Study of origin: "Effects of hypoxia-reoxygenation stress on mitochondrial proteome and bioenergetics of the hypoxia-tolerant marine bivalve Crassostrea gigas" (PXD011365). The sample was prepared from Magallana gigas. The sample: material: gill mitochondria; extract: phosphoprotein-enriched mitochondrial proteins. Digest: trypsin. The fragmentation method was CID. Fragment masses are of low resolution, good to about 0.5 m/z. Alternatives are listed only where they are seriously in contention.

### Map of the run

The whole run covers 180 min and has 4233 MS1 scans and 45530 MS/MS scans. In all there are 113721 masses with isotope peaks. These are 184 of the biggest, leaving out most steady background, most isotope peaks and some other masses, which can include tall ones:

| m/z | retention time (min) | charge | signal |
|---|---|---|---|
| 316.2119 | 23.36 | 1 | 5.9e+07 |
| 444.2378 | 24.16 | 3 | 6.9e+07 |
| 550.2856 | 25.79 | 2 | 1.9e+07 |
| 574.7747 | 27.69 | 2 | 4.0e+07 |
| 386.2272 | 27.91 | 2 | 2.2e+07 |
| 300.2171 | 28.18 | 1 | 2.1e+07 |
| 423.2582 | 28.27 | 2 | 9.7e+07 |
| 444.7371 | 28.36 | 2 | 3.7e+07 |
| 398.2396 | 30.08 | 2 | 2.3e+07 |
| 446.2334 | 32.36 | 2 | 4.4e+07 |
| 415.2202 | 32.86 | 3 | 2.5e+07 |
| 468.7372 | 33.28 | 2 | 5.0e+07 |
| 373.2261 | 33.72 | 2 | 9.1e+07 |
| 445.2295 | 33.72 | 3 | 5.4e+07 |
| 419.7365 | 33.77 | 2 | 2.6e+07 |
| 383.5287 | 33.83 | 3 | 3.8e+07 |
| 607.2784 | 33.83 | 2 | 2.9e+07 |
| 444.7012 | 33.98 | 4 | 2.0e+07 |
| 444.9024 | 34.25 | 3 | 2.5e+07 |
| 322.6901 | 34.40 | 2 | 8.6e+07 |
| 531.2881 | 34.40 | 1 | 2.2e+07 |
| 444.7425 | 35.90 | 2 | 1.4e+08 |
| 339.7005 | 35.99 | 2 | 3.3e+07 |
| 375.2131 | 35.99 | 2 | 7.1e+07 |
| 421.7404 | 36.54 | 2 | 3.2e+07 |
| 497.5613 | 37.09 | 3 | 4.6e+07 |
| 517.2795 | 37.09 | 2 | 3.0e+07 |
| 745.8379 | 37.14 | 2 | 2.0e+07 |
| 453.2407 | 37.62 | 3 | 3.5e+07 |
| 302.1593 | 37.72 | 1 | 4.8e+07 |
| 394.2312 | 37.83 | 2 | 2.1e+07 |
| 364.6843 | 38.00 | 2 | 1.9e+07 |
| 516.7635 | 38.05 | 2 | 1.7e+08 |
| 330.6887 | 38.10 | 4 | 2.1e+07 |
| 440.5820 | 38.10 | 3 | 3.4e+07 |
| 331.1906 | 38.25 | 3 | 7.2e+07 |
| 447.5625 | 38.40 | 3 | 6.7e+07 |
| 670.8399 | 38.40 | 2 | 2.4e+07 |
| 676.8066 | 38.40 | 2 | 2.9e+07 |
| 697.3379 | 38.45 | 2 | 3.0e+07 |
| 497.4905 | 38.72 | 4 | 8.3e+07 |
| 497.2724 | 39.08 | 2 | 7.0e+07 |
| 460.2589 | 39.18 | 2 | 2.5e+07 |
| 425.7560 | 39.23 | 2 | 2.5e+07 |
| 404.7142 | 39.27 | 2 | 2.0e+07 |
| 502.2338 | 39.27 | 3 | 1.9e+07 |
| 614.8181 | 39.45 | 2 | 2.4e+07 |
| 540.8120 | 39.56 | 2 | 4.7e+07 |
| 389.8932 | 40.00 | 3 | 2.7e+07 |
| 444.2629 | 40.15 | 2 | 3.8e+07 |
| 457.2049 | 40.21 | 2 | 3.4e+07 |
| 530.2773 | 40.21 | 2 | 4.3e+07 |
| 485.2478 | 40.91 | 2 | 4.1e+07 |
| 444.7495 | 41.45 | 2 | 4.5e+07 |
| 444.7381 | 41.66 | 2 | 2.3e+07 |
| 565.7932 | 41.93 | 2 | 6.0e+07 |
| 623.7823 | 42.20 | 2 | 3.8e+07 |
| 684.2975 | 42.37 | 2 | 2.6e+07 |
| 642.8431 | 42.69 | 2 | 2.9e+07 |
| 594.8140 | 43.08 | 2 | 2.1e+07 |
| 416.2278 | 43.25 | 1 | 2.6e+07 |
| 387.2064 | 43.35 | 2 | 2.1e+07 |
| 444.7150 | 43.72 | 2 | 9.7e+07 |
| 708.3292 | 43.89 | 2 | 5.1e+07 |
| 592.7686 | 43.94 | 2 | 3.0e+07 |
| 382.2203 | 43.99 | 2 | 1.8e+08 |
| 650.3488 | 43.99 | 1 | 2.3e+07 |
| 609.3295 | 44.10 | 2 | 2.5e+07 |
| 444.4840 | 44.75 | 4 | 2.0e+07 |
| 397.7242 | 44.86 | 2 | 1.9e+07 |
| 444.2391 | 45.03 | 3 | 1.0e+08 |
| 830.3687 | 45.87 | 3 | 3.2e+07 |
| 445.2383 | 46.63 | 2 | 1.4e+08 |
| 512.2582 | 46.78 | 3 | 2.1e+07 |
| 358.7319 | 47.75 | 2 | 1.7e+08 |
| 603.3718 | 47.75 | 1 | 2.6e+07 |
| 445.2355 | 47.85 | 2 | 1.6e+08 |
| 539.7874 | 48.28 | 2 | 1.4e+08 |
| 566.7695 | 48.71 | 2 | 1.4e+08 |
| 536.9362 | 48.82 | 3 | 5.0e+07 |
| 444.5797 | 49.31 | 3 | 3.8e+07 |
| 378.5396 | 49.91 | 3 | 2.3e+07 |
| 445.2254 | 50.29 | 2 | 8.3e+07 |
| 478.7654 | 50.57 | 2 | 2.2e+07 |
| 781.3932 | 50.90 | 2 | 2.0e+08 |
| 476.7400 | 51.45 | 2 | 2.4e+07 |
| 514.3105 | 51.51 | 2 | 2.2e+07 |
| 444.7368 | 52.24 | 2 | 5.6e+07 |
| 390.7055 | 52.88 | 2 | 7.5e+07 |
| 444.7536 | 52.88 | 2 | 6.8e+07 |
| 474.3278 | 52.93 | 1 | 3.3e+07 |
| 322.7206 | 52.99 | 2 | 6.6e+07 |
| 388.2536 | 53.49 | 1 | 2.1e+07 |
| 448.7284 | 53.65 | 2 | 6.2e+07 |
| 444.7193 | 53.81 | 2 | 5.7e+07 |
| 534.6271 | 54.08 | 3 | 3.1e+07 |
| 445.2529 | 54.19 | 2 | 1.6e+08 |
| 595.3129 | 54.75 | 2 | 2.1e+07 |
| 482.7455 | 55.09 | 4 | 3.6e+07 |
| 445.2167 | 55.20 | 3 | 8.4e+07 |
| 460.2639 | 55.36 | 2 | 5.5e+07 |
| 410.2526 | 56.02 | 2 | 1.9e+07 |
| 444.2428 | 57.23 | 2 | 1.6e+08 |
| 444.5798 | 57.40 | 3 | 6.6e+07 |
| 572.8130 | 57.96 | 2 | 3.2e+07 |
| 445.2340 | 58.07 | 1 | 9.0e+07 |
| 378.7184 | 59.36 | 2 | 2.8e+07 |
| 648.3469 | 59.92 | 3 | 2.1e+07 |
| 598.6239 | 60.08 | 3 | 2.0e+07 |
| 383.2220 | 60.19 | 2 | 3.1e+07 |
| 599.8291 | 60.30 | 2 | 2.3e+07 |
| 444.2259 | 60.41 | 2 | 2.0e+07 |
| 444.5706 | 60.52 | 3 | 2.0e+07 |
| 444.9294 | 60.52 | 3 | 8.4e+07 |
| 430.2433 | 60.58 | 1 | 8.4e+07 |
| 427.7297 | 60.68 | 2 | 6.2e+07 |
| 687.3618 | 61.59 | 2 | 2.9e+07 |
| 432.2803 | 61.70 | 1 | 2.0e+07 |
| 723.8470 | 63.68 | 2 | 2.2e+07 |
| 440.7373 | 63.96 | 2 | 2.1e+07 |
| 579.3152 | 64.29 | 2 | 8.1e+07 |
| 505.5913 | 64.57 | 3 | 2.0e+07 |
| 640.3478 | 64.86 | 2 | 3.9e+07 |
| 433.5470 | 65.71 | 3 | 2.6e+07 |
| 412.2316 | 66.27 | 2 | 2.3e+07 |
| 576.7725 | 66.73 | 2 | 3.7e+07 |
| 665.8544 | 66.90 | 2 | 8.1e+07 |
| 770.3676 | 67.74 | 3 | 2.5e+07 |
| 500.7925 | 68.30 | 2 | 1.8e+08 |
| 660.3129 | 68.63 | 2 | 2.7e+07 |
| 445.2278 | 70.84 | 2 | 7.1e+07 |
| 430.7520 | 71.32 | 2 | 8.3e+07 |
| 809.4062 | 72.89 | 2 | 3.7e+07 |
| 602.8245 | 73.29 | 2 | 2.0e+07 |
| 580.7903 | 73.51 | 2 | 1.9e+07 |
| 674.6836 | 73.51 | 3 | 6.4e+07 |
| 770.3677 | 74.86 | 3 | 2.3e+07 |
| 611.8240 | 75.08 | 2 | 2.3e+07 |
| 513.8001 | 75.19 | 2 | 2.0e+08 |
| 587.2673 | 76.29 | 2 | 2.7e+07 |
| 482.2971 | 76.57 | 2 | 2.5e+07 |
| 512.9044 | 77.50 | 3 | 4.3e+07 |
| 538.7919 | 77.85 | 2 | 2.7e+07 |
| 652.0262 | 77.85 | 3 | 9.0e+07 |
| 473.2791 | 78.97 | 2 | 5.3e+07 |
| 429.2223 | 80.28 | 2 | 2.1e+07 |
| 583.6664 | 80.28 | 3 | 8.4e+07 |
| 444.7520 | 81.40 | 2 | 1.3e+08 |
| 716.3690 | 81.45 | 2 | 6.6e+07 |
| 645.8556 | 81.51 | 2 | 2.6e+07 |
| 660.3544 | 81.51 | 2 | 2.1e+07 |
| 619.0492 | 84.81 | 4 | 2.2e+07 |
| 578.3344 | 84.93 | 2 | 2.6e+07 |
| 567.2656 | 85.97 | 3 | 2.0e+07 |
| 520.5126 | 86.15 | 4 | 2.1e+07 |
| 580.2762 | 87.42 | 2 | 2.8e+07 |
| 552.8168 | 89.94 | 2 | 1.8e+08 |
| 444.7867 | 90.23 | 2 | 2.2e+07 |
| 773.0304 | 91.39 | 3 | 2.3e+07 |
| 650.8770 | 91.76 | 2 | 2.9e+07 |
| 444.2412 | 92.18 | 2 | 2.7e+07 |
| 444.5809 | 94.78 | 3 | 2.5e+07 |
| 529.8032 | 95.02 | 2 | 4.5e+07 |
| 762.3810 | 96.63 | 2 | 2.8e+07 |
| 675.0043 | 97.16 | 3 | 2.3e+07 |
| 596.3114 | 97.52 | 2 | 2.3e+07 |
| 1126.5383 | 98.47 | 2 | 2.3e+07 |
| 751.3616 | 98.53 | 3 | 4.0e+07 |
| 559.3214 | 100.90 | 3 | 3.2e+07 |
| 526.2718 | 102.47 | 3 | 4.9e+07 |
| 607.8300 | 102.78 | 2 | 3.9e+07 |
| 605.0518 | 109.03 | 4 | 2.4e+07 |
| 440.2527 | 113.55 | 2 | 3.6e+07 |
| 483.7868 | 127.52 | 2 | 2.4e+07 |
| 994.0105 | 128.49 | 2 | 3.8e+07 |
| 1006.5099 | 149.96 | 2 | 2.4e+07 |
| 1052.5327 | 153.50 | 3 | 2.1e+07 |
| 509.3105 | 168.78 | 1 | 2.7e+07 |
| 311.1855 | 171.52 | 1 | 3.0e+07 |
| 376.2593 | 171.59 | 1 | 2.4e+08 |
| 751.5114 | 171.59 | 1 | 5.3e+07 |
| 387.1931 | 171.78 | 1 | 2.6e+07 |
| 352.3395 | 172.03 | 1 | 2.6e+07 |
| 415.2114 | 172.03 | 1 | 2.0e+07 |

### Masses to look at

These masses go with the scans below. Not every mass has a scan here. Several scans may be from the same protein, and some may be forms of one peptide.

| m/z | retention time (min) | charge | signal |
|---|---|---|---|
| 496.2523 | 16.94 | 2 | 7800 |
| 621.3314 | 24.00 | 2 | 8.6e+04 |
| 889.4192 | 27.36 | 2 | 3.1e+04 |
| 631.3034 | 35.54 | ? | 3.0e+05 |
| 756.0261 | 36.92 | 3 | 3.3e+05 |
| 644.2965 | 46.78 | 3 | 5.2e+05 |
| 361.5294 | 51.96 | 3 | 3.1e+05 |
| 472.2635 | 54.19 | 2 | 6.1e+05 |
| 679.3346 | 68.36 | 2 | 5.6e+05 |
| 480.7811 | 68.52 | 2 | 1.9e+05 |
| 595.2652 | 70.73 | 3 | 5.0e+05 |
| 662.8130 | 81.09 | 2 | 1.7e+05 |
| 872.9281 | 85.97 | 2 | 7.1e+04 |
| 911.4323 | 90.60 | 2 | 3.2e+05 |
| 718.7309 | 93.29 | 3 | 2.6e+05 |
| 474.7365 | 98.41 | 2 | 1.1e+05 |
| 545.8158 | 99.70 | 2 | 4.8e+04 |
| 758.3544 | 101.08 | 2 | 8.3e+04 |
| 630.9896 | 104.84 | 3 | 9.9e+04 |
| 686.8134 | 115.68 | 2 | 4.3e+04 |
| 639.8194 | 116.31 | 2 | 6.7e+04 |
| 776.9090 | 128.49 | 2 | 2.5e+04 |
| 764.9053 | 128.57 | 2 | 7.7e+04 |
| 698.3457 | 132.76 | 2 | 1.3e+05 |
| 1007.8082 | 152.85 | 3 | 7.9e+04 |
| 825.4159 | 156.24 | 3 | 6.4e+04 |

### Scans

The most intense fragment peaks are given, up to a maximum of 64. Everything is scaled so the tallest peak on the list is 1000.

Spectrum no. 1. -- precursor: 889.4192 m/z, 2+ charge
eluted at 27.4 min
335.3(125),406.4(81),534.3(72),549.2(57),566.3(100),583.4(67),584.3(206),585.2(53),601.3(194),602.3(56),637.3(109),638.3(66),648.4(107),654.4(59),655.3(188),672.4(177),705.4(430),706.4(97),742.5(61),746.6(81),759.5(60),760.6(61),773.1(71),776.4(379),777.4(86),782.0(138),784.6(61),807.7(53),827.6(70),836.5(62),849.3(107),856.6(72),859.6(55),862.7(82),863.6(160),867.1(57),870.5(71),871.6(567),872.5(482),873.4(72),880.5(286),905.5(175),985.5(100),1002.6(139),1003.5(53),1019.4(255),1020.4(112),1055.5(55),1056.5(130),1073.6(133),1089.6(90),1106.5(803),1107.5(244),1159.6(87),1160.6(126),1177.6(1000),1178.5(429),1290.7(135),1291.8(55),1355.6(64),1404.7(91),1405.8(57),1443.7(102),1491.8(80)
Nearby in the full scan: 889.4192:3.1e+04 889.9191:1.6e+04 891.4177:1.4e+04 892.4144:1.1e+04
Identified fragments:
- 1177.6: y(12)
- 1106.5: y(11)
- 705.4: y(7)
- 1178.5: y(12) iso1
- 776.4: y(8)
- 880.5: precursor-H2O 2+
- 1019.4: y(10)
- 1107.5: y(11) iso1
- 584.3: b(6)-NH3
- 601.3: b(6)
- 655.3: b(7)-NH3
- 672.4: b(7)
- 905.5: y(9)
- 1002.6: b(10)
- 782.0: y(16) 2+
- 1290.7: y(13)
- 1073.6: b(11)
- 1056.5: b(11)-NH3
- 1160.6: y(12)-NH3
- 335.3: y(3)
- 1020.4: y(10) iso1
- 648.4: y(6)
- 1443.7: b(15)
- 985.5: b(10)-NH3
- 706.4: y(7) iso1
- 1404.7: y(14)
- 1159.6: y(12)-H2O
- 777.4: y(8) iso1
- 406.4: y(4)
- 746.6: y(15) 2+
- 1491.8: y(15)
- 873.4: b(9)
- 534.3: y(5)
- 583.4: b(6)-H2O
- 1355.6: b(14)-NH3
- 742.5: b(8)-NH3
- 654.4: b(7)-H2O
- 1405.8: y(14) iso1
- 602.3: b(6) iso1
- 1291.8: y(13) iso1
- 1055.5: b(11)-H2O
- 1003.5: b(10) iso1
- 585.2: b(6)-NH3 iso1
Putative peptide: TNASNIASNEAGNQATSK, 99%
From: CAP-Gly domain-containing protein (A0A8W8JZX1, Magallana gigas)

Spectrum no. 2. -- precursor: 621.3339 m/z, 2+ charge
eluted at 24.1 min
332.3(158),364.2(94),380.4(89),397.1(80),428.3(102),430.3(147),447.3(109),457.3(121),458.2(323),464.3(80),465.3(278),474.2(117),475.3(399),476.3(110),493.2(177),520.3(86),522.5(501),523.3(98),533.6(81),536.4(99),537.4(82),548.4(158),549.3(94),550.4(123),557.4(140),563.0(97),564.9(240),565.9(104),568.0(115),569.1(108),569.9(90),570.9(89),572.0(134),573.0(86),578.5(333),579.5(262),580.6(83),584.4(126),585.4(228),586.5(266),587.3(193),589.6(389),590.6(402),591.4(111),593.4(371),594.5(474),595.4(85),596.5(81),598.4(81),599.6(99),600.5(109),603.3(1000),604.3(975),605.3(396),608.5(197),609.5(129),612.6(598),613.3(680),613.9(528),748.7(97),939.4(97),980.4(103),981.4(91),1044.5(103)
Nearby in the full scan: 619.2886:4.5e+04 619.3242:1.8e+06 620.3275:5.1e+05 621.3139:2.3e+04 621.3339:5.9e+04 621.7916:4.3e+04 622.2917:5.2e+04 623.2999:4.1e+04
Identified fragments: no assignments
Putative peptide: unassigned

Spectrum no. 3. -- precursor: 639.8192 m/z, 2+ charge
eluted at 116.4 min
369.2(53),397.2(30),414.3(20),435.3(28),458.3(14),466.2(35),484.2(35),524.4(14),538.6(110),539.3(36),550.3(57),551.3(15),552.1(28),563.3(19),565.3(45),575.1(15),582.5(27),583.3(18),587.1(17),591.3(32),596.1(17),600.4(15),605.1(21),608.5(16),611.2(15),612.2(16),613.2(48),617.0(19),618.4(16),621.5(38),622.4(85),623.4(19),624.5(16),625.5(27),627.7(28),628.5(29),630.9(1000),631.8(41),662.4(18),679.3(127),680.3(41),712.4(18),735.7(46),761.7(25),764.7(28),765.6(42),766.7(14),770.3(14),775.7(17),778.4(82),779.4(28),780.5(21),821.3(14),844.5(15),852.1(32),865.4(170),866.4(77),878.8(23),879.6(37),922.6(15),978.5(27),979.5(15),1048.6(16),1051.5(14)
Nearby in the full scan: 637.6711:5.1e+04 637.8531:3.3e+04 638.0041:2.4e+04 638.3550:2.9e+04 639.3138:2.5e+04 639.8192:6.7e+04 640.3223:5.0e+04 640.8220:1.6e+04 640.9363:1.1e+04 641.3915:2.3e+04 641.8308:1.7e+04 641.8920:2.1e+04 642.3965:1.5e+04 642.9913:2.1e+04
Identified fragments:
- 630.9: precursor-H2O 2+
- 865.4: y(7)
- 679.3: y(5)
- 538.6: y(9)-H2O 2+
- 778.4: y(6)
- 866.4: y(7) iso1
- 550.3: y(4)
- 680.3: y(5) iso1
- 484.2: b(5)-NH3
- 397.2: b(4)-NH3
- 435.3: y(3)
- 779.4: y(6) iso1
- 978.5: y(8)
- 414.3: b(4)
- 551.3: y(4) iso1
- 979.5: y(8) iso1
Putative peptide: QGDISVEDFLR, 99%
From: Uncharacterized protein (A0A8W8KBM0, Magallana gigas)

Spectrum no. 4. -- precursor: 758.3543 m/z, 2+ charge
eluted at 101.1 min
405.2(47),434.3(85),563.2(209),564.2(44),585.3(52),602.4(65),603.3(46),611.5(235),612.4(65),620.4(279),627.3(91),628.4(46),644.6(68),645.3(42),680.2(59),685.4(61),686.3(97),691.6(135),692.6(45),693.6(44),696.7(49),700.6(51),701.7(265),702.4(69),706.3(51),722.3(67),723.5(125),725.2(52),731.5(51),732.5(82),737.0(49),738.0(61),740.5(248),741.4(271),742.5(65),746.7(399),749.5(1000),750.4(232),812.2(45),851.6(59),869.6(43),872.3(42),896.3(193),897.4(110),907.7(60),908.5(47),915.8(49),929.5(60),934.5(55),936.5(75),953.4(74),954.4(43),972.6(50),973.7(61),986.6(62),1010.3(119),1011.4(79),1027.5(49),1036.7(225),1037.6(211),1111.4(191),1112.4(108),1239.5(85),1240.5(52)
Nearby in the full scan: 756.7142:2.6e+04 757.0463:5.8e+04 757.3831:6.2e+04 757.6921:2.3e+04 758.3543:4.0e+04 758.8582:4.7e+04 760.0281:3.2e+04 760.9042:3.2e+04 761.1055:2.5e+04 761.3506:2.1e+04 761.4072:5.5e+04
Identified fragments:
- 749.5: precursor-H2O 2+
- 620.4: y(9) 2+ or b(5)
- 701.7: y(10) 2+
- 563.2: y(4)
- 896.3: y(6)
- 1111.4: y(8)
- 1010.3: y(7)
- 897.4: y(6) iso1
- 1112.4: y(8) iso1
- 434.3: y(3)
- 1239.5: y(9)
- 1011.4: y(7) iso1
- 953.4: b(7)
- 1240.5: y(9) iso1
- 405.2: b(3)
- 564.2: y(4) iso1
- 954.4: b(7) iso1
Putative peptide: IYQTNFWEQMR, 99%
From: Palmitoyltransferase (CGI_10017451, K1QPC1, Magallana gigas)

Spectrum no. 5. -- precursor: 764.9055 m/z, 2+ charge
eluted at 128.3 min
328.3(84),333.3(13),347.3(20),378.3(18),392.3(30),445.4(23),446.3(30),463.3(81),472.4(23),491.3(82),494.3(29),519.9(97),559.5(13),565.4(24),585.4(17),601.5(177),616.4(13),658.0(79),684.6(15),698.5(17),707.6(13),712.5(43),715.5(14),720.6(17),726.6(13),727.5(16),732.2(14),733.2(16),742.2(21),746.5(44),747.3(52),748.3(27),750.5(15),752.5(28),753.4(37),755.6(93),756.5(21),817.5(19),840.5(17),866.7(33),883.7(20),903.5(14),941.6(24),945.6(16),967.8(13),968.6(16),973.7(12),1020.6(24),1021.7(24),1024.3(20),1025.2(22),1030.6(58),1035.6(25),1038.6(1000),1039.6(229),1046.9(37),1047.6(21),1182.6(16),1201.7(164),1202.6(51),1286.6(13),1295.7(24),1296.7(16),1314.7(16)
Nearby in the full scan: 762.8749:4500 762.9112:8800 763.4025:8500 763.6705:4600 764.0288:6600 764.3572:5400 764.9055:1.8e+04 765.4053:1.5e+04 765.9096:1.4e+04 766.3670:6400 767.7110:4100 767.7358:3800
Identified fragments:
- 1038.6: y(9)
- 1039.6: y(9) iso1
- 601.5: y(10) 2+
- 1201.7: y(10)
- 519.9: y(9) 2+
- 328.3: b(3)
- 491.3: b(4)
- 463.3: a(4)
- 658.0: y(11) 2+
- 1202.6: y(10) iso1
- 712.5: y(6)
- 494.3: y(4)
- 1035.6: b(9)
- 941.6: y(8)
- 565.4: y(5)
- 1021.7: y(9)-NH3
- 1295.7: b(11)
- 1020.6: y(9)-H2O
- 347.3: y(3)
- 817.5: b(7)
- 1182.6: b(10)
Putative peptide: VDIYPTQFAFLSK, 99%
From: MACPF domain-containing protein (A0A8W8IH54, Magallana gigas)

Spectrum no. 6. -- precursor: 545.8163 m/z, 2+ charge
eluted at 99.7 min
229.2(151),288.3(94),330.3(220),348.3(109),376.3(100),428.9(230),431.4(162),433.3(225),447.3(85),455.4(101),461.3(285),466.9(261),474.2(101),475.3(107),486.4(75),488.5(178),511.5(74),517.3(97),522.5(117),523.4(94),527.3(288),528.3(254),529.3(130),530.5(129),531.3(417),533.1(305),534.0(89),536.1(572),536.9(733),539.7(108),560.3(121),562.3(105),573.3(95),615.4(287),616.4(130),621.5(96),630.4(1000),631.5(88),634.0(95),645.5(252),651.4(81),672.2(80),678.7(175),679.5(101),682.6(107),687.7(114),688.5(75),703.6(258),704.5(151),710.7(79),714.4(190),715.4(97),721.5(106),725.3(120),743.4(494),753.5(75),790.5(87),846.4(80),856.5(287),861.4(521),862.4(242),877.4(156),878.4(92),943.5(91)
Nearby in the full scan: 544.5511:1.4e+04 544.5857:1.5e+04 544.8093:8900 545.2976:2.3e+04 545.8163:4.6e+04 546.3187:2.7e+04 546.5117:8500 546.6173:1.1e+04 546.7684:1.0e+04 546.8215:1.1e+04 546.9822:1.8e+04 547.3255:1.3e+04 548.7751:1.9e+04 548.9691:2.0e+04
Identified fragments:
- 630.4: y(5)
- 536.9: precursor-H2O 2+
- 743.4: y(6)
- 531.3: y(4)
- 856.5: y(7)
- 461.3: b(4)
- 428.9: y(7) 2+
- 330.3: b(3)-H2O
- 560.3: b(5)
- 348.3: b(3)
- 288.3: y(2)
- 943.5: y(8)
- 631.5: y(5) iso1
Putative peptide: FSLIVNELR, 50% or FSLLVNELR, 50%
From: Inverted formin-2 (A0A8W8N004, Magallana gigas)

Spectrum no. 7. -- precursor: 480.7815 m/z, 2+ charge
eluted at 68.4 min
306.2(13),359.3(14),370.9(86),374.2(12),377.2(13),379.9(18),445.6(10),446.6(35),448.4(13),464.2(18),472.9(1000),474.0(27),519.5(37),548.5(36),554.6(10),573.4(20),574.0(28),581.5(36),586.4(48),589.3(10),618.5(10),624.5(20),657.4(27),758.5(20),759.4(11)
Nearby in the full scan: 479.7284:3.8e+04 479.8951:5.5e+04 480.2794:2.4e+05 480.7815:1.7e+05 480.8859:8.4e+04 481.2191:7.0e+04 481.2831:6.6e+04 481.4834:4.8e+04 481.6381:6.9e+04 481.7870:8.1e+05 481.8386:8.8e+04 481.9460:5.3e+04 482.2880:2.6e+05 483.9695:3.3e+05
Identified fragments: no assignments
Putative peptide: none found

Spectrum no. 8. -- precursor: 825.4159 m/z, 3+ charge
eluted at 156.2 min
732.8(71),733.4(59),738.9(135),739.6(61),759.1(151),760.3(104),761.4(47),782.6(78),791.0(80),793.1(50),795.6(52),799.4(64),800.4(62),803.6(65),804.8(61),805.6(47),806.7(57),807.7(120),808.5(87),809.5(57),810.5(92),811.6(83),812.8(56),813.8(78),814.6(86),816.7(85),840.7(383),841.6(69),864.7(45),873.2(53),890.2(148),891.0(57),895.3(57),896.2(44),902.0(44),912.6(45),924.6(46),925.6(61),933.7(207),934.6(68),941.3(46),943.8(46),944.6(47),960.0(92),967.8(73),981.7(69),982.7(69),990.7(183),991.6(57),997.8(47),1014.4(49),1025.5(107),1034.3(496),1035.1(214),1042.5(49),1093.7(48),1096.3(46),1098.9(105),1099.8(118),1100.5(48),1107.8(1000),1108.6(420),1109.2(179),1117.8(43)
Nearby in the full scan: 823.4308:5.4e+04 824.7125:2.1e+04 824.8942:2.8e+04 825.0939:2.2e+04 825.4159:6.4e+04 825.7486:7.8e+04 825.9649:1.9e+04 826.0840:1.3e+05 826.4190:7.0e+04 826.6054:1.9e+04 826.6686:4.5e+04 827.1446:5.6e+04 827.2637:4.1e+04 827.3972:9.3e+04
Identified fragments:
- 1107.8: y(20) 2+ or b(20) 2+
- 1034.3: y(19) 2+
- 840.7: y(15) 2+
- 933.7: y(17) 2+
- 990.7: y(18) 2+
- 759.1: y(14) 2+
- 890.2: y(16) 2+
- 738.9: y(20) 3+
Putative peptide: FLFSNSVYGDSFSQLVAHITNK, 90%
From: MTOR-associated protein MEAK7 (CGI_10017707, K1P2C3, Magallana gigas)

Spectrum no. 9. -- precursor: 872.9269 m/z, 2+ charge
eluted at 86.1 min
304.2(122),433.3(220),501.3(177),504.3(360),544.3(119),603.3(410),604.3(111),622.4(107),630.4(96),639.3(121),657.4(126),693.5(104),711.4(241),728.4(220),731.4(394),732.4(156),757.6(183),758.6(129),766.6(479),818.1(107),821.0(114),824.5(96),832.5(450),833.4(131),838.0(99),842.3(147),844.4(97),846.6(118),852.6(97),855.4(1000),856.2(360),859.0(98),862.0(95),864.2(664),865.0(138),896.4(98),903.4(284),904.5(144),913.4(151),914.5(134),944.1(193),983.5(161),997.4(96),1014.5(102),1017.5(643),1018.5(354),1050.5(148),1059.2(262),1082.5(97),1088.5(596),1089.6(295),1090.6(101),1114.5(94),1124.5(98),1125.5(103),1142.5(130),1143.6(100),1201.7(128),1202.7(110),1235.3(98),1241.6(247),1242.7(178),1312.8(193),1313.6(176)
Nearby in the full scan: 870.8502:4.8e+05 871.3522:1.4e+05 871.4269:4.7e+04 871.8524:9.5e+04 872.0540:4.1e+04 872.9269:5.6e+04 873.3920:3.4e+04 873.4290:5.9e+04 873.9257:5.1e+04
Identified fragments:
- 864.2: precursor-H2O 2+
- 1017.5: y(9)
- 1088.5: y(10)
- 766.6: y(14) 2+
- 832.5: y(7)
- 603.3: y(5)
- 731.4: y(6)
- 504.3: y(4)
- 1018.5: y(9) iso1
- 1089.6: y(10) iso1
- 903.4: y(8)
- 1241.6: b(12)
- 711.4: b(7)-NH3
- 433.3: y(3)
- 728.4: b(7)
- 1312.8: b(13)
- 1242.7: b(12) iso1
- 1313.6: b(13) iso1
- 732.4: y(6) iso1
- 913.4: b(9)
- 842.3: b(8)
- 904.5: y(8) iso1
- 833.4: y(7) iso1
- 1142.5: b(11)
- 1201.7: y(11)
- 657.4: b(6)
- 304.2: y(2)
- 639.3: b(6)-H2O
- 544.3: b(5)
- 604.3: y(5) iso1
- 1202.7: y(11) iso1
- 1125.5: b(11)-NH3
- 1014.5: b(10)
- 1143.6: b(11) iso1
- 896.4: b(9)-NH3
- 1124.5: b(11)-H2O
- 997.4: b(10)-NH3
Putative peptide: NVQDSLANATQVAEER, 99%
From: ATP-binding cassette sub-family B member 10, mitochondrial (CGI_10015354, K1PZW7, Magallana gigas)

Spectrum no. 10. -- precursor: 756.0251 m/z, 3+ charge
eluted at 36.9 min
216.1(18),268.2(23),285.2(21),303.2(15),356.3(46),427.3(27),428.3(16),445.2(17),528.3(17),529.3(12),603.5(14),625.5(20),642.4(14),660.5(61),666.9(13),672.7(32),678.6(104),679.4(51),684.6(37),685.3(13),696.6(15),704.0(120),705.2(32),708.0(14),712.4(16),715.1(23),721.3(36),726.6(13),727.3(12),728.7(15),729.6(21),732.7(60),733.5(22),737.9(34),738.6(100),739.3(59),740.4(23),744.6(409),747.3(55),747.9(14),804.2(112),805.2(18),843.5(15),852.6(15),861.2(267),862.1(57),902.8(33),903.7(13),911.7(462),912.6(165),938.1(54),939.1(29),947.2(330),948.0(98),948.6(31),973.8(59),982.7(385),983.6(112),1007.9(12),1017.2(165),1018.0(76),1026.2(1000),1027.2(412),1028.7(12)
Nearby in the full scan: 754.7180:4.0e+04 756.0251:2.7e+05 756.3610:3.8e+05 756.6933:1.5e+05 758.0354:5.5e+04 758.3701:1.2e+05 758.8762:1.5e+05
Identified fragments:
- 1026.2: y(20) 2+
- 911.7: y(17) 2+ or b(19) 2+
- 982.7: y(19) 2+
- 947.2: y(18) 2+
- 861.2: y(16) 2+
- 1017.2: y(20)-H2O 2+
- 704.0: y(13) 2+
- 804.2: y(15) 2+
- 678.6: y(20)-H2O 3+ or y(20)-NH3 3+
- 747.3: b(8)
Putative peptide: SQSAATNSLSNSETEAGSVNRR, 90%
From: Dehydrogenase/reductase SDR family member 13 (CGI_10018894, K1Q5M4, Magallana gigas)

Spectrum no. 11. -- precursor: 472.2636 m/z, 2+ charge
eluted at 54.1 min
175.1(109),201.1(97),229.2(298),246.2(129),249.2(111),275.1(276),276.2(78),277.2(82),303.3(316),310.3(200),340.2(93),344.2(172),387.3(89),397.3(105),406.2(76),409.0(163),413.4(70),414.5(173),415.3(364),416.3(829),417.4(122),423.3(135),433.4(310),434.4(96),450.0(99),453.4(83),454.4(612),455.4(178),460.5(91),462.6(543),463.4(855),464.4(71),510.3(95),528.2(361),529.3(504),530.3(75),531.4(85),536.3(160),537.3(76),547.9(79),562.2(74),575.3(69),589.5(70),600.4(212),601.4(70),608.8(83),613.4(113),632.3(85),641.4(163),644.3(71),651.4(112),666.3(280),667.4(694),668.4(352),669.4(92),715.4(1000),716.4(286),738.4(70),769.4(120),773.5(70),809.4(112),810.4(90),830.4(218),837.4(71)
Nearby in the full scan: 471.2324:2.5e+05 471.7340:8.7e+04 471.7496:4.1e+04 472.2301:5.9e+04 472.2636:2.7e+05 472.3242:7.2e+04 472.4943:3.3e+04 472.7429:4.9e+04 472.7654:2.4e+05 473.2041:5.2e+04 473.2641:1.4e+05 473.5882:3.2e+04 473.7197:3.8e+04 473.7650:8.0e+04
Identified fragments:
- 715.4: y(6)
- 463.4: precursor-H2O 2+
- 416.3: y(3)
- 529.3: y(4)
- 415.3: b(4)
- 528.2: b(5)
- 303.3: y(2)
- 229.2: b(2)
- 716.4: y(6) iso1
- 830.4: y(7)
- 600.4: y(5)
- 344.2: b(3)
- 641.4: b(6)
- 417.4: y(3) iso1
- 769.4: b(7)
- 175.1: y(1)
- 397.3: b(4)-H2O
- 201.1: a(2)
- 510.3: b(5)-H2O
- 530.3: y(4) iso1
- 601.4: y(5) iso1
Putative peptide: IDDALIQR, 95% or IDDALLQR, 5%
From: Tryptophan--tRNA ligase, cytoplasmic (A0A8W8L106, Magallana gigas)

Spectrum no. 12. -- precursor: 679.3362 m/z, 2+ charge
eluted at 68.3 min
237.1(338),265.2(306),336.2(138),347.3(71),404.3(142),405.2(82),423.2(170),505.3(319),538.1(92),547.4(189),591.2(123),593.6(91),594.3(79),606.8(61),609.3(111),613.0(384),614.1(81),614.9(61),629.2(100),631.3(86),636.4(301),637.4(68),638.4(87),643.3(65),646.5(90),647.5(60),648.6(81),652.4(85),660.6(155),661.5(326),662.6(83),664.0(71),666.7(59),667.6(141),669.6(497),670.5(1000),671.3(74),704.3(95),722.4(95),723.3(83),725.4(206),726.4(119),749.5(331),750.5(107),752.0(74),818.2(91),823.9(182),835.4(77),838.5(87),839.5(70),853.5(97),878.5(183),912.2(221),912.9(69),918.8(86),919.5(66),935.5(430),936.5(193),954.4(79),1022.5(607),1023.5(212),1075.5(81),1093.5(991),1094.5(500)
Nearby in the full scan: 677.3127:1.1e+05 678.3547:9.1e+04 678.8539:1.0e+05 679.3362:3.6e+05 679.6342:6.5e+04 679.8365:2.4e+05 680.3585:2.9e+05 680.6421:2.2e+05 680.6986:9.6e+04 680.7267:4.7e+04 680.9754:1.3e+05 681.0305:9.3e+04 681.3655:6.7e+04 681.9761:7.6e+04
Identified fragments:
- 670.5: precursor-H2O 2+
- 1093.5: y(11)
- 1022.5: y(10)
- 1094.5: y(11) iso1
- 935.5: y(9)
- 237.1: a(2)
- 749.5: y(7)
- 505.3: y(5)
- 265.2: b(2)
- 636.4: y(6)
- 1023.5: y(10) iso1
- 936.5: y(9) iso1
- 547.4: y(11) 2+
- 878.5: y(8)
- 423.2: b(4)
- 404.3: y(4)
- 336.2: b(3)
- 591.2: b(6)-H2O
- 609.3: b(6)
- 750.5: y(7) iso1
- 853.5: b(8)
- 704.3: b(7)-H2O
- 722.4: b(7)
- 1075.5: y(11)-H2O
- 954.4: b(9)
- 835.4: b(8)-H2O
- 347.3: y(3)
- 637.4: y(6) iso1
Putative peptide: TYASGELMTGSLK, 99%
From: Tryptophan--tRNA ligase, cytoplasmic (A0A8W8L106, Magallana gigas)

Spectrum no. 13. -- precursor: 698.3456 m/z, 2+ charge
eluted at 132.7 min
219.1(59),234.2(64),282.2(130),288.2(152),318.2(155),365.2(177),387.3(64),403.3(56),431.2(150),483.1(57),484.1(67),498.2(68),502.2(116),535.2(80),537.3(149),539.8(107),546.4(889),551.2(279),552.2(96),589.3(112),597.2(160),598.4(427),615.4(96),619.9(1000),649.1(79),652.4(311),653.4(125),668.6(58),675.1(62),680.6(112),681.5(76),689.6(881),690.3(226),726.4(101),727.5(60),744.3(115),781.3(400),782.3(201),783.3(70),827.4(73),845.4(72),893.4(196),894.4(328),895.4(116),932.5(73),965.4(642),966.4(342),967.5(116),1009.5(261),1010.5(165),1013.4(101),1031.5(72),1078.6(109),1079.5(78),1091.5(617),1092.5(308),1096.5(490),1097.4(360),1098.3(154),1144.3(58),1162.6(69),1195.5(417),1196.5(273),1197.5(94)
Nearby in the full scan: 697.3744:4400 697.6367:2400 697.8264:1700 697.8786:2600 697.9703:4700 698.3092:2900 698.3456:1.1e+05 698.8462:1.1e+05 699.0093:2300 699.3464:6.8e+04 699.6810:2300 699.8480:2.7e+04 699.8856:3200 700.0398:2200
Identified fragments:
- 689.6: precursor-H2O 2+
- 1096.5: y(9)
- 598.4: y(10) 2+
- 1195.5: y(10)
- 781.3: y(6)
- 1097.4: y(9) iso1
- 894.4: y(7)
- 652.4: y(5)
- 551.2: y(4)
- 1196.5: y(10) iso1
- 1009.5: y(8)
- 782.3: y(6) iso1
- 365.2: y(3)
- 1010.5: y(8) iso1
- 597.2: b(6)-H2O
- 282.2: b(3)-H2O
- 653.4: y(5) iso1
- 502.2: b(5)
- 895.4: y(7) iso1
- 744.3: b(7)
- 589.3: y(10)-H2O 2+
- 1078.6: y(9)-H2O
- 539.8: y(9)-H2O 2+
- 726.4: b(7)-H2O
- 1013.4: b(9)-H2O
- 615.4: b(6)
- 552.2: y(4) iso1
- 827.4: b(8)-H2O
- 845.4: b(8)
- 1031.5: b(9)
- 1162.6: b(10)
- 484.1: b(5)-H2O
- 234.2: y(2)
- 387.3: b(4)
- 727.5: b(7)-H2O iso1
Putative peptide: VTVSDIETWMSK, 99%
From: MTOR-associated protein MEAK7 (CGI_10017707, K1P2C3, Magallana gigas)

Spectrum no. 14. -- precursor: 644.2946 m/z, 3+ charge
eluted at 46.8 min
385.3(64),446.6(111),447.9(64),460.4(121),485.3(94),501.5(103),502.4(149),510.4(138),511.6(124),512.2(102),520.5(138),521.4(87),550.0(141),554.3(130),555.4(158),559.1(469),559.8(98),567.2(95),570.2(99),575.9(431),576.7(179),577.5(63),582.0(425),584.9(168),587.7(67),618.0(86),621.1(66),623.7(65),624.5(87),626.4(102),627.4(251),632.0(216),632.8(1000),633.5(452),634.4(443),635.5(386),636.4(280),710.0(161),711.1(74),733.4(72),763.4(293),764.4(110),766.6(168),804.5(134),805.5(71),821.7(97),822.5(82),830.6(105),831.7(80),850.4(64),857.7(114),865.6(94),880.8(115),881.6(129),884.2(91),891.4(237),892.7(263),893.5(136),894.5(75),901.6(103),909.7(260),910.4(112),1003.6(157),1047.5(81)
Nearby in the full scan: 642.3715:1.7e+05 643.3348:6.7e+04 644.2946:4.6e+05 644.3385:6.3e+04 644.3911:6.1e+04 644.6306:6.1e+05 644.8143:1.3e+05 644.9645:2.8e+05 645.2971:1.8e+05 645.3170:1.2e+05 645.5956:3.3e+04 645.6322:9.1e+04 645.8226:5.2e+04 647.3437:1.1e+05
Identified fragments:
- 909.7: y(8) or b(9)
- 555.4: b(11) 2+ or y(10) 2+
- 502.4: b(5)-NH3
- 501.5: b(5)-H2O
Putative peptide: TKSSDDTSSLSSDSD[Methyl]EKK, 10% or TKSSDDTSSLSSD[Methyl]SDEKK, 10% or TKSSDDTSSLSSDSDE[Methyl]KK, 10% or TKSSDDTSSLSSDSDEK[Methyl]K, 10%
From: Inverted formin-2 (A0A8W8N004, Magallana gigas), if the peptide is right

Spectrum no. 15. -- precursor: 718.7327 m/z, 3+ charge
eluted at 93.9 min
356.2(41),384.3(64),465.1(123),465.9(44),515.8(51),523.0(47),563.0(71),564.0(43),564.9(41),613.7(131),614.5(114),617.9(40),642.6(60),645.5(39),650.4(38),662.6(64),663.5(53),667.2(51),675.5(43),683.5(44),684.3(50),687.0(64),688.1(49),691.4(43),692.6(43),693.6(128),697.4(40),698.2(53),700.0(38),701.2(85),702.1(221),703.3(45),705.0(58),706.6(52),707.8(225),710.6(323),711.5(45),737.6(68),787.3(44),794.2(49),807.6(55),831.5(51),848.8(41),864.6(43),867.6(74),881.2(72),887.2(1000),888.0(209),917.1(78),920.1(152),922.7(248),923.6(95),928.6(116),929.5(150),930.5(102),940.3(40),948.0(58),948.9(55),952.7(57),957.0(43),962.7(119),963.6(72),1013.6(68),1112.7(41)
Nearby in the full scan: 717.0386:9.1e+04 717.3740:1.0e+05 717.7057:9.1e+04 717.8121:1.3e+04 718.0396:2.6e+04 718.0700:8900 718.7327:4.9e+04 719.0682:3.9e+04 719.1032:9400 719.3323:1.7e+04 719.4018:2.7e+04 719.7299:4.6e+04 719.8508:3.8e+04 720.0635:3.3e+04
Identified fragments:
- 710.6: b(13) 2+
- 702.1: b(13)-H2O 2+
- 613.7: b(11) 2+
- 465.1: y(8) 2+
- 962.7: y(17)-H2O 2+
- 928.6: y(8)
- 831.5: y(7)
Putative peptide: VLKEDENVVVTPPPTFTLR, 90%
From: Uncharacterized protein (CGI_10027408, K1QLI8, Magallana gigas)

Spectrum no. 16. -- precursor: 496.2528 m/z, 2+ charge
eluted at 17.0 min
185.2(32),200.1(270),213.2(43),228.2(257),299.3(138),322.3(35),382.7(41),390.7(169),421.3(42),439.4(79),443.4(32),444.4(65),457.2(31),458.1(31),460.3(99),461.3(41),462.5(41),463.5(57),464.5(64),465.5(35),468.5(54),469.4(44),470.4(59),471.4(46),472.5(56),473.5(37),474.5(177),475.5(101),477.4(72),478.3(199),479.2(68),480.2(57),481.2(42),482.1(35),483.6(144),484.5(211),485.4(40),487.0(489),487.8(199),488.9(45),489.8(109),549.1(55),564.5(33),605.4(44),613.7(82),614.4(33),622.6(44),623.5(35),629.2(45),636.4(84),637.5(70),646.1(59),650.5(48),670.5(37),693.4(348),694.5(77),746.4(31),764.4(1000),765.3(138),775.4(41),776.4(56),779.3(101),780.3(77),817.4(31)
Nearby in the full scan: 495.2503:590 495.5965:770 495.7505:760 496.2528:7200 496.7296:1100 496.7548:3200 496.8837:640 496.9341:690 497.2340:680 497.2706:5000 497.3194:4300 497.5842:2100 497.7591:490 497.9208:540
Identified fragments:
- 764.4: y(7)
- 487.0: precursor-H2O 2+
- 693.4: y(6)
- 200.1: a(2)
- 228.2: b(2)
- 299.3: b(3)
- 765.3: y(7) iso1
- 636.4: y(5)
- 694.5: y(6) iso1
- 421.3: y(3)
- 670.5: b(7)
- 322.3: y(2)
- 817.4: b(8)
- 746.4: y(7)-H2O
Putative peptide: NIAGSQVM[Oxidation]R, 99%
From: Uncharacterized protein (CGI_10027408, K1QLI8, Magallana gigas)

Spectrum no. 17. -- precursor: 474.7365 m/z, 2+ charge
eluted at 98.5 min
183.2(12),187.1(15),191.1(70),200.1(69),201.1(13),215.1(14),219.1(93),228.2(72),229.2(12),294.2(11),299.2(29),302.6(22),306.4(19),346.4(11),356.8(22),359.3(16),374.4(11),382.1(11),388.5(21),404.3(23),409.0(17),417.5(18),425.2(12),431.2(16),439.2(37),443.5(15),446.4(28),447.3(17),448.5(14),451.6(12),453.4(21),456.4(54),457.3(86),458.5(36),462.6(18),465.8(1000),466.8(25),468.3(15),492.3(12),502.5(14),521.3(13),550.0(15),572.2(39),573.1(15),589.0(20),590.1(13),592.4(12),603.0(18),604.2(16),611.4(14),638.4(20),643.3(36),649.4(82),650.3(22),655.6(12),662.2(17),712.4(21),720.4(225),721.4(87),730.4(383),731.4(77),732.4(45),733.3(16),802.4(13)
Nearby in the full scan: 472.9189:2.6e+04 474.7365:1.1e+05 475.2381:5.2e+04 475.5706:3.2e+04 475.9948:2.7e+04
Identified fragments:
- 465.8: precursor-H2O 2+
- 730.4: y(6)
- 219.1: b(2)
- 731.4: y(6) iso1
- 191.1: a(2)
- 572.2: y(4)
- 439.2: y(7) 2+
- 643.3: y(5)
- 712.4: y(6)-H2O
- 573.1: y(4) iso1
Putative peptide: AFSAFMFK, 99%
From: Dehydrogenase/reductase SDR family member 13 (CGI_10018894, K1Q5M4, Magallana gigas)

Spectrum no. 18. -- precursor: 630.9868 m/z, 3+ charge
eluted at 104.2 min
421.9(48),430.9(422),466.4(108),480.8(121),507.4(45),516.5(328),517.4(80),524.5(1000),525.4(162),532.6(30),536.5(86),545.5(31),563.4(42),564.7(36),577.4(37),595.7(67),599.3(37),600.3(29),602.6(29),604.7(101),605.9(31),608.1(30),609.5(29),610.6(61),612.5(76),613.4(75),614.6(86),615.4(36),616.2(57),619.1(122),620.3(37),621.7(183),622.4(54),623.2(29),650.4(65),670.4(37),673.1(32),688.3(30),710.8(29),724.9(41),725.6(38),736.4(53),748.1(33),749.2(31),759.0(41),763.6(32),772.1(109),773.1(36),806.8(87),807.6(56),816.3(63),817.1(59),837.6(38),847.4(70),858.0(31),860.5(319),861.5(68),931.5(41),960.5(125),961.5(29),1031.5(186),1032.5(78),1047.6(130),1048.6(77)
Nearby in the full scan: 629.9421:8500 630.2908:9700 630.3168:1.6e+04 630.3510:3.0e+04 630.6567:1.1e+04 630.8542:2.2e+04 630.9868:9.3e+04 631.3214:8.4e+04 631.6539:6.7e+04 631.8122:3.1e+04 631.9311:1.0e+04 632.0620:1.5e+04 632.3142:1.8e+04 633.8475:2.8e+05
Identified fragments:
- 430.9: y(8) 2+
- 516.5: b(10) 2+
- 860.5: y(8)
- 1031.5: b(10)
- 621.7: b(12) 2+
- 960.5: b(9)
- 480.8: b(9) 2+
- 466.4: y(9) 2+
- 1032.5: b(10) iso1
- 847.4: b(8)
- 861.5: y(8) iso1
- 650.4: y(6)
- 563.4: y(5)
- 931.5: y(9)
- 763.6: y(7)
- 961.5: b(9) iso1
Putative peptide: SPQSFQDGLAPLSTDLSK, 90%
From: MTOR-associated protein MEAK7 (CGI_10017707, K1P2C3, Magallana gigas)

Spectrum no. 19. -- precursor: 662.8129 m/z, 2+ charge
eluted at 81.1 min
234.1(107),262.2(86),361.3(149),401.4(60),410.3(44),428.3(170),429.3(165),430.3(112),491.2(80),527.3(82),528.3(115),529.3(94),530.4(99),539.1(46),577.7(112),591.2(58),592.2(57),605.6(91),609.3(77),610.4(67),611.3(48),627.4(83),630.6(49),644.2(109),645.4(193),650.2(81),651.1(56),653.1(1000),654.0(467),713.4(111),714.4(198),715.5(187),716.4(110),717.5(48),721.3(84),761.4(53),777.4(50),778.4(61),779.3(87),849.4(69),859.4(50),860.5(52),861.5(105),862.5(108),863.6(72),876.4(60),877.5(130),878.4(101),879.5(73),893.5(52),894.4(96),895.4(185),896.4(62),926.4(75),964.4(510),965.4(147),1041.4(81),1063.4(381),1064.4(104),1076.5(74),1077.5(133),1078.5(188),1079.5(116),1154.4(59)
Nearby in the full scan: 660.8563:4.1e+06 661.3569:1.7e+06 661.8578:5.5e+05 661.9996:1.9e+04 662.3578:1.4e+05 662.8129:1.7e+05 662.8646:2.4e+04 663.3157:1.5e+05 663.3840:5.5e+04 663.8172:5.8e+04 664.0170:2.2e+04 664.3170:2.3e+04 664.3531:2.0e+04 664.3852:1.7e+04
Identified fragments:
- 964.4: y(8)
- 1063.4: y(9)
- 361.3: b(3)
- 965.4: y(8) iso1
- 234.1: y(2) or a(2)
- 1064.4: y(9) iso1
- 262.2: b(2)
- 721.3: y(6)
- 491.2: y(4)
- 849.4: y(7)
Putative peptide: NFVDQTEWASK, 98%
From: Myosin heavy chain, non-muscle (CGI_10006875, K1PEW5, Magallana gigas)

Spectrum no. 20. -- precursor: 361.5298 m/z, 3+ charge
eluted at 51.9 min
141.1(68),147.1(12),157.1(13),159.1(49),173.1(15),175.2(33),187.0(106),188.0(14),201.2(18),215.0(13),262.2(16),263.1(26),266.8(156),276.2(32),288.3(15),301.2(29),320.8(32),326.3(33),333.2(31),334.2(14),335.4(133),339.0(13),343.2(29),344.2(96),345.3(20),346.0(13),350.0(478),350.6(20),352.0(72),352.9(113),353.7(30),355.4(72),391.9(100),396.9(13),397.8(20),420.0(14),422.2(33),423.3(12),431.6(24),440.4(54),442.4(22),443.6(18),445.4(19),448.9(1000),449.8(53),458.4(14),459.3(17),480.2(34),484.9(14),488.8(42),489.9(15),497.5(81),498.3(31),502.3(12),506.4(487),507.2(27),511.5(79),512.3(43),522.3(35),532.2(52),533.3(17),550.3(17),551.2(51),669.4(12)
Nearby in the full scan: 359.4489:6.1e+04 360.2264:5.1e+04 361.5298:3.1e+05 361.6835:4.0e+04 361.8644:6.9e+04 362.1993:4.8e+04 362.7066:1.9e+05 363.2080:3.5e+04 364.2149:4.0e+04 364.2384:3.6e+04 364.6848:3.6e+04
Identified fragments:
- 448.9: y(7) 2+
- 506.4: y(8) 2+
- 266.8: y(4) 2+
- 335.4: y(5) 2+
- 187.0: b(2)
- 391.9: y(6) 2+
- 497.5: y(8)-H2O 2+
- 532.2: y(4)
- 551.2: b(5)
- 159.1: a(2)
- 175.2: y(1)
- 276.2: b(5) 2+
- 301.2: b(3)
- 533.3: y(4) iso1
Putative peptide: ADNLHPFIR, 99%
From: NEDD4-binding protein 2 (CGI_10028574, K1QAA9, Magallana gigas)

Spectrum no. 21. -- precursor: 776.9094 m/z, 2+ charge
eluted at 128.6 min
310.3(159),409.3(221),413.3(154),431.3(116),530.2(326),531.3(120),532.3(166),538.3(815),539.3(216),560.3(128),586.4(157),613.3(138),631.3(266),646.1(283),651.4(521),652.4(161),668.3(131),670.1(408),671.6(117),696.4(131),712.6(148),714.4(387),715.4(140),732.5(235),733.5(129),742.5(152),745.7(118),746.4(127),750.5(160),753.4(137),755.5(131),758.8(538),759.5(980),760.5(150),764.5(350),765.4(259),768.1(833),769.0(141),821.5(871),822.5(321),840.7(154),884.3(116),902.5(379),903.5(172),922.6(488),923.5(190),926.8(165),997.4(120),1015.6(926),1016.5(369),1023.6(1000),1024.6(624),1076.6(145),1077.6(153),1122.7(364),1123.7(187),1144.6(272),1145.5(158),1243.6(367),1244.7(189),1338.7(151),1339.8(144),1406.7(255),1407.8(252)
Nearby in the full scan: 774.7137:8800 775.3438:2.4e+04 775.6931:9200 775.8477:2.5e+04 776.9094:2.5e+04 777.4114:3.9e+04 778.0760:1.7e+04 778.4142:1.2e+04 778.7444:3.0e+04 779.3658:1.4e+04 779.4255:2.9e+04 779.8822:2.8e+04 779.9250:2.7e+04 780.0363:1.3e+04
Identified fragments:
- 1023.6: y(9)
- 1015.6: b(10)
- 821.5: y(7)
- 768.1: precursor-H2O 2+
- 538.3: y(4)
- 1024.6: y(9) iso1
- 651.4: y(5)
- 922.6: y(8)
- 670.1: y(12) 2+
- 714.4: b(7)-H2O
- 902.5: b(9)
- 1016.5: b(10) iso1
- 1243.6: b(12)
- 1122.7: y(10)
- 764.5: y(6)
- 530.2: b(5)
- 822.5: y(7) iso1
- 1144.6: b(11)
- 631.3: b(6)
- 1406.7: b(13)
- 1407.8: b(13) iso1
- 732.5: b(7)
- 409.3: y(3)
- 539.3: y(4) iso1
- 923.5: y(8) iso1
- 1244.7: b(12) iso1
- 1123.7: y(10) iso1
- 903.5: b(9) iso1
- 652.4: y(5) iso1
- 310.3: y(2)
- 1145.5: b(11) iso1
- 1338.7: y(12)
- 1339.8: y(12) iso1
- 715.4: b(7)-H2O iso1
- 613.3: b(6)-H2O
- 733.5: b(7) iso1
- 531.3: b(5) iso1
- 431.3: b(4)
Putative peptide: DVSEVTTGLLEVYK, 99%
From: MTOR-associated protein MEAK7 (CGI_10017707, K1P2C3, Magallana gigas)

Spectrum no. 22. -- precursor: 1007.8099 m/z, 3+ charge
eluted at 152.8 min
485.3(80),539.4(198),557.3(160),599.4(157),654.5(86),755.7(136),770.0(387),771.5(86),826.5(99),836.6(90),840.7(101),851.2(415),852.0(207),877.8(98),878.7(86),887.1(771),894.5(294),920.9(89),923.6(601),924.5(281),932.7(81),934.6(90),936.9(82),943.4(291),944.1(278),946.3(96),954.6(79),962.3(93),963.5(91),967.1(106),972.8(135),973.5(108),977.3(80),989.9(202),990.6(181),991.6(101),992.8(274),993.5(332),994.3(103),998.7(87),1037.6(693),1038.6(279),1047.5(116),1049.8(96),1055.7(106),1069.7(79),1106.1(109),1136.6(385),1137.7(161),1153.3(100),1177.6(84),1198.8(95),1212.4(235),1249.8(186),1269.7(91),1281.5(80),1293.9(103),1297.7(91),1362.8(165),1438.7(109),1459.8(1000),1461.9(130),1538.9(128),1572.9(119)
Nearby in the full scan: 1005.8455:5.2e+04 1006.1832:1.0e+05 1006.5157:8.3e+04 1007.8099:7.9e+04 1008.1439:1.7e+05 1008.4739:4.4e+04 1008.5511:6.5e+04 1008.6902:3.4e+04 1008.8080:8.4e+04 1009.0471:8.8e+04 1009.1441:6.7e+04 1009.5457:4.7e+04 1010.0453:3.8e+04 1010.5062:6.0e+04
Identified fragments:
- 887.1: b(17) 2+
- 1037.6: y(10)
- 923.6: y(9)
- 851.2: b(16) 2+
- 770.0: b(15) 2+
- 1136.6: y(11)
- 924.5: y(9) iso1
- 1038.6: y(10) iso1
- 1212.4: b(24) 2+
- 1249.8: y(12)
- 1137.7: y(11) iso1
- 599.4: y(5)
- 1293.9: b(25) 2+
- 826.5: y(8)
- 934.6: b(18)-H2O 2+
- 485.3: b(5)
- 977.3: y(19)-H2O 2+
Putative peptide: NAEAVGDSC[Carbamidomethyl]M[Oxidation]M[Oxidation]VGALYALVNPAGVYFAAK, 90%
From: Uncharacterized protein (CGI_10021394, K1S2H0, Magallana gigas)

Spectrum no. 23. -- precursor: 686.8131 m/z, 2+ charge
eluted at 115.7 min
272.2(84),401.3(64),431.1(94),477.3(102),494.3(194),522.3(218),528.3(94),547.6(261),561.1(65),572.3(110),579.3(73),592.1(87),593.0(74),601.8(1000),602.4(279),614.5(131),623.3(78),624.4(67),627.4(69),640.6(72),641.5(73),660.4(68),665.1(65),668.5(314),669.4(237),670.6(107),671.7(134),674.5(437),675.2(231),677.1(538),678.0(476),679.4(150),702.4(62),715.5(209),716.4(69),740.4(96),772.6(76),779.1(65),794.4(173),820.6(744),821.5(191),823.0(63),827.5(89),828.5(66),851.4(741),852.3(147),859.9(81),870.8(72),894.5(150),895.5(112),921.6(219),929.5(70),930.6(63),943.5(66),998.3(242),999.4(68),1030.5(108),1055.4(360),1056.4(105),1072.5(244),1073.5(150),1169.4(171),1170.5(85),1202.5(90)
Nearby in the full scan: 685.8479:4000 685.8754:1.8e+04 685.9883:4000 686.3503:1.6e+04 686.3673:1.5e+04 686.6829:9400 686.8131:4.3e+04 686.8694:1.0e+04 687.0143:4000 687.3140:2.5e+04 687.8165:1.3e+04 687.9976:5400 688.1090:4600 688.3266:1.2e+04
Identified fragments:
- 601.8: y(11) 2+
- 851.4: y(8)
- 1055.4: y(10)
- 998.3: y(9)
- 522.3: b(5)
- 494.3: a(5)
- 794.4: y(7)
- 1169.4: b(11)
- 679.4: y(6)
- 852.3: y(8) iso1
- 477.3: y(4)
- 528.3: y(10) 2+
- 1202.5: y(11)
- 1170.5: b(11) iso1
- 579.3: b(6)
- 999.4: y(9) iso1
Putative peptide: GIFGFGDSDC[Carbamidomethyl]IGK, 99%
From: a variant or close relative of Tryptophan--tRNA ligase, cytoplasmic (A0A8W8L106, Magallana gigas)

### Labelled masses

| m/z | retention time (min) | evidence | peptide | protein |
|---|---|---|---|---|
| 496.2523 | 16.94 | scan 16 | NIAGSQVM[Oxidation]R | Uncharacterized protein (K1QLI8) |
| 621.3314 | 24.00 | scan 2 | unassigned | - |
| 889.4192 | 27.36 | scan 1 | TNASNIASNEAGNQATSK | CAP-Gly domain-containing protein (A0A8W8JZX1) |
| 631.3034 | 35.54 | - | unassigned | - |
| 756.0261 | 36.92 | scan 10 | SQSAATNSLSNSETEAGSVNRR | Dehydrogenase/reductase SDR family member 13 (K1Q5M4) |
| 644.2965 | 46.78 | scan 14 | TKSSDDTSSLSSDSD[Methyl]EKK (only a guess) | Inverted formin-2 (A0A8W8N004), if the peptide is right |
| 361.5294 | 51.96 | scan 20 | ADNLHPFIR | NEDD4-binding protein 2 (K1QAA9) |
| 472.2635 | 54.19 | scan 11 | IDDALIQR | Tryptophan--tRNA ligase, cytoplasmic (A0A8W8L106) |
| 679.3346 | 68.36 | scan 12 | TYASGELMTGSLK | Tryptophan--tRNA ligase, cytoplasmic (A0A8W8L106) |
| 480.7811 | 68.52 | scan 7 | unassigned | - |
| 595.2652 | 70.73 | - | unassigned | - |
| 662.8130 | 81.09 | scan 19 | NFVDQTEWASK | Myosin heavy chain, non-muscle (K1PEW5) |
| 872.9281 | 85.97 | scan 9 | NVQDSLANATQVAEER | ATP-binding cassette sub-family B member 10, mitochondrial (K1PZW7) |
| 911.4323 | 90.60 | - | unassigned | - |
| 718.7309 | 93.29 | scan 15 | VLKEDENVVVTPPPTFTLR | Uncharacterized protein (K1QLI8) |
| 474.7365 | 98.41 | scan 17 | AFSAFMFK | Dehydrogenase/reductase SDR family member 13 (K1Q5M4) |
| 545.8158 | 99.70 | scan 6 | FSLIVNELR (I or L uncertain) | Inverted formin-2 (A0A8W8N004) |
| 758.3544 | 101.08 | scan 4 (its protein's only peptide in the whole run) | IYQTNFWEQMR | Palmitoyltransferase (K1QPC1) (rests on one peptide) |
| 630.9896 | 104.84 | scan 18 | SPQSFQDGLAPLSTDLSK | MTOR-associated protein MEAK7 (K1P2C3) |
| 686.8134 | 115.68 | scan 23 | GIFGFGDSDC[Carbamidomethyl]IGK | a variant or close relative of Tryptophan--tRNA ligase, cytoplasmic (A0A8W8L106) |
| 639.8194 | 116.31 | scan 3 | QGDISVEDFLR | Uncharacterized protein (A0A8W8KBM0) |
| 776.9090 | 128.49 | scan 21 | DVSEVTTGLLEVYK | MTOR-associated protein MEAK7 (K1P2C3) |
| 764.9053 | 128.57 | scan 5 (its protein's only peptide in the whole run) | VDIYPTQFAFLSK | MACPF domain-containing protein (A0A8W8IH54) (rests on one peptide) |
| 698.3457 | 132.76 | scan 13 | VTVSDIETWMSK | MTOR-associated protein MEAK7 (K1P2C3) |
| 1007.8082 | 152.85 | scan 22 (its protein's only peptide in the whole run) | NAEAVGDSC[Carbamidomethyl]M[Oxidation]M[Oxidation]VGALYALVNPAGVYFAAK | Uncharacterized protein (K1S2H0) (rests on one peptide) |
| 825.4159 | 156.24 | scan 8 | FLFSNSVYGDSFSQLVAHITNK | MTOR-associated protein MEAK7 (K1P2C3) |

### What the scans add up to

- Scans 8, 13, 18 and 21: 4 peptides of MTOR-associated protein MEAK7 (CGI_10017707, K1P2C3, Magallana gigas). These scans cover residues 33-50, 109-122, 164-175 and 246-267 of its 458 residues.
- Scans 10 and 17: 2 peptides of Dehydrogenase/reductase SDR family member 13 (CGI_10018894, K1Q5M4, Magallana gigas). These scans cover residues 88-95 and 161-182 of its 194 residues.
- Scans 11, 12 and 23: 3 peptides of Tryptophan--tRNA ligase, cytoplasmic (A0A8W8L106, Magallana gigas) or of its close relatives.
- Scans 15 and 16: 2 peptides of Uncharacterized protein (CGI_10027408, K1QLI8, Magallana gigas). These scans cover residues 43-61 and 247-255 of its 385 residues.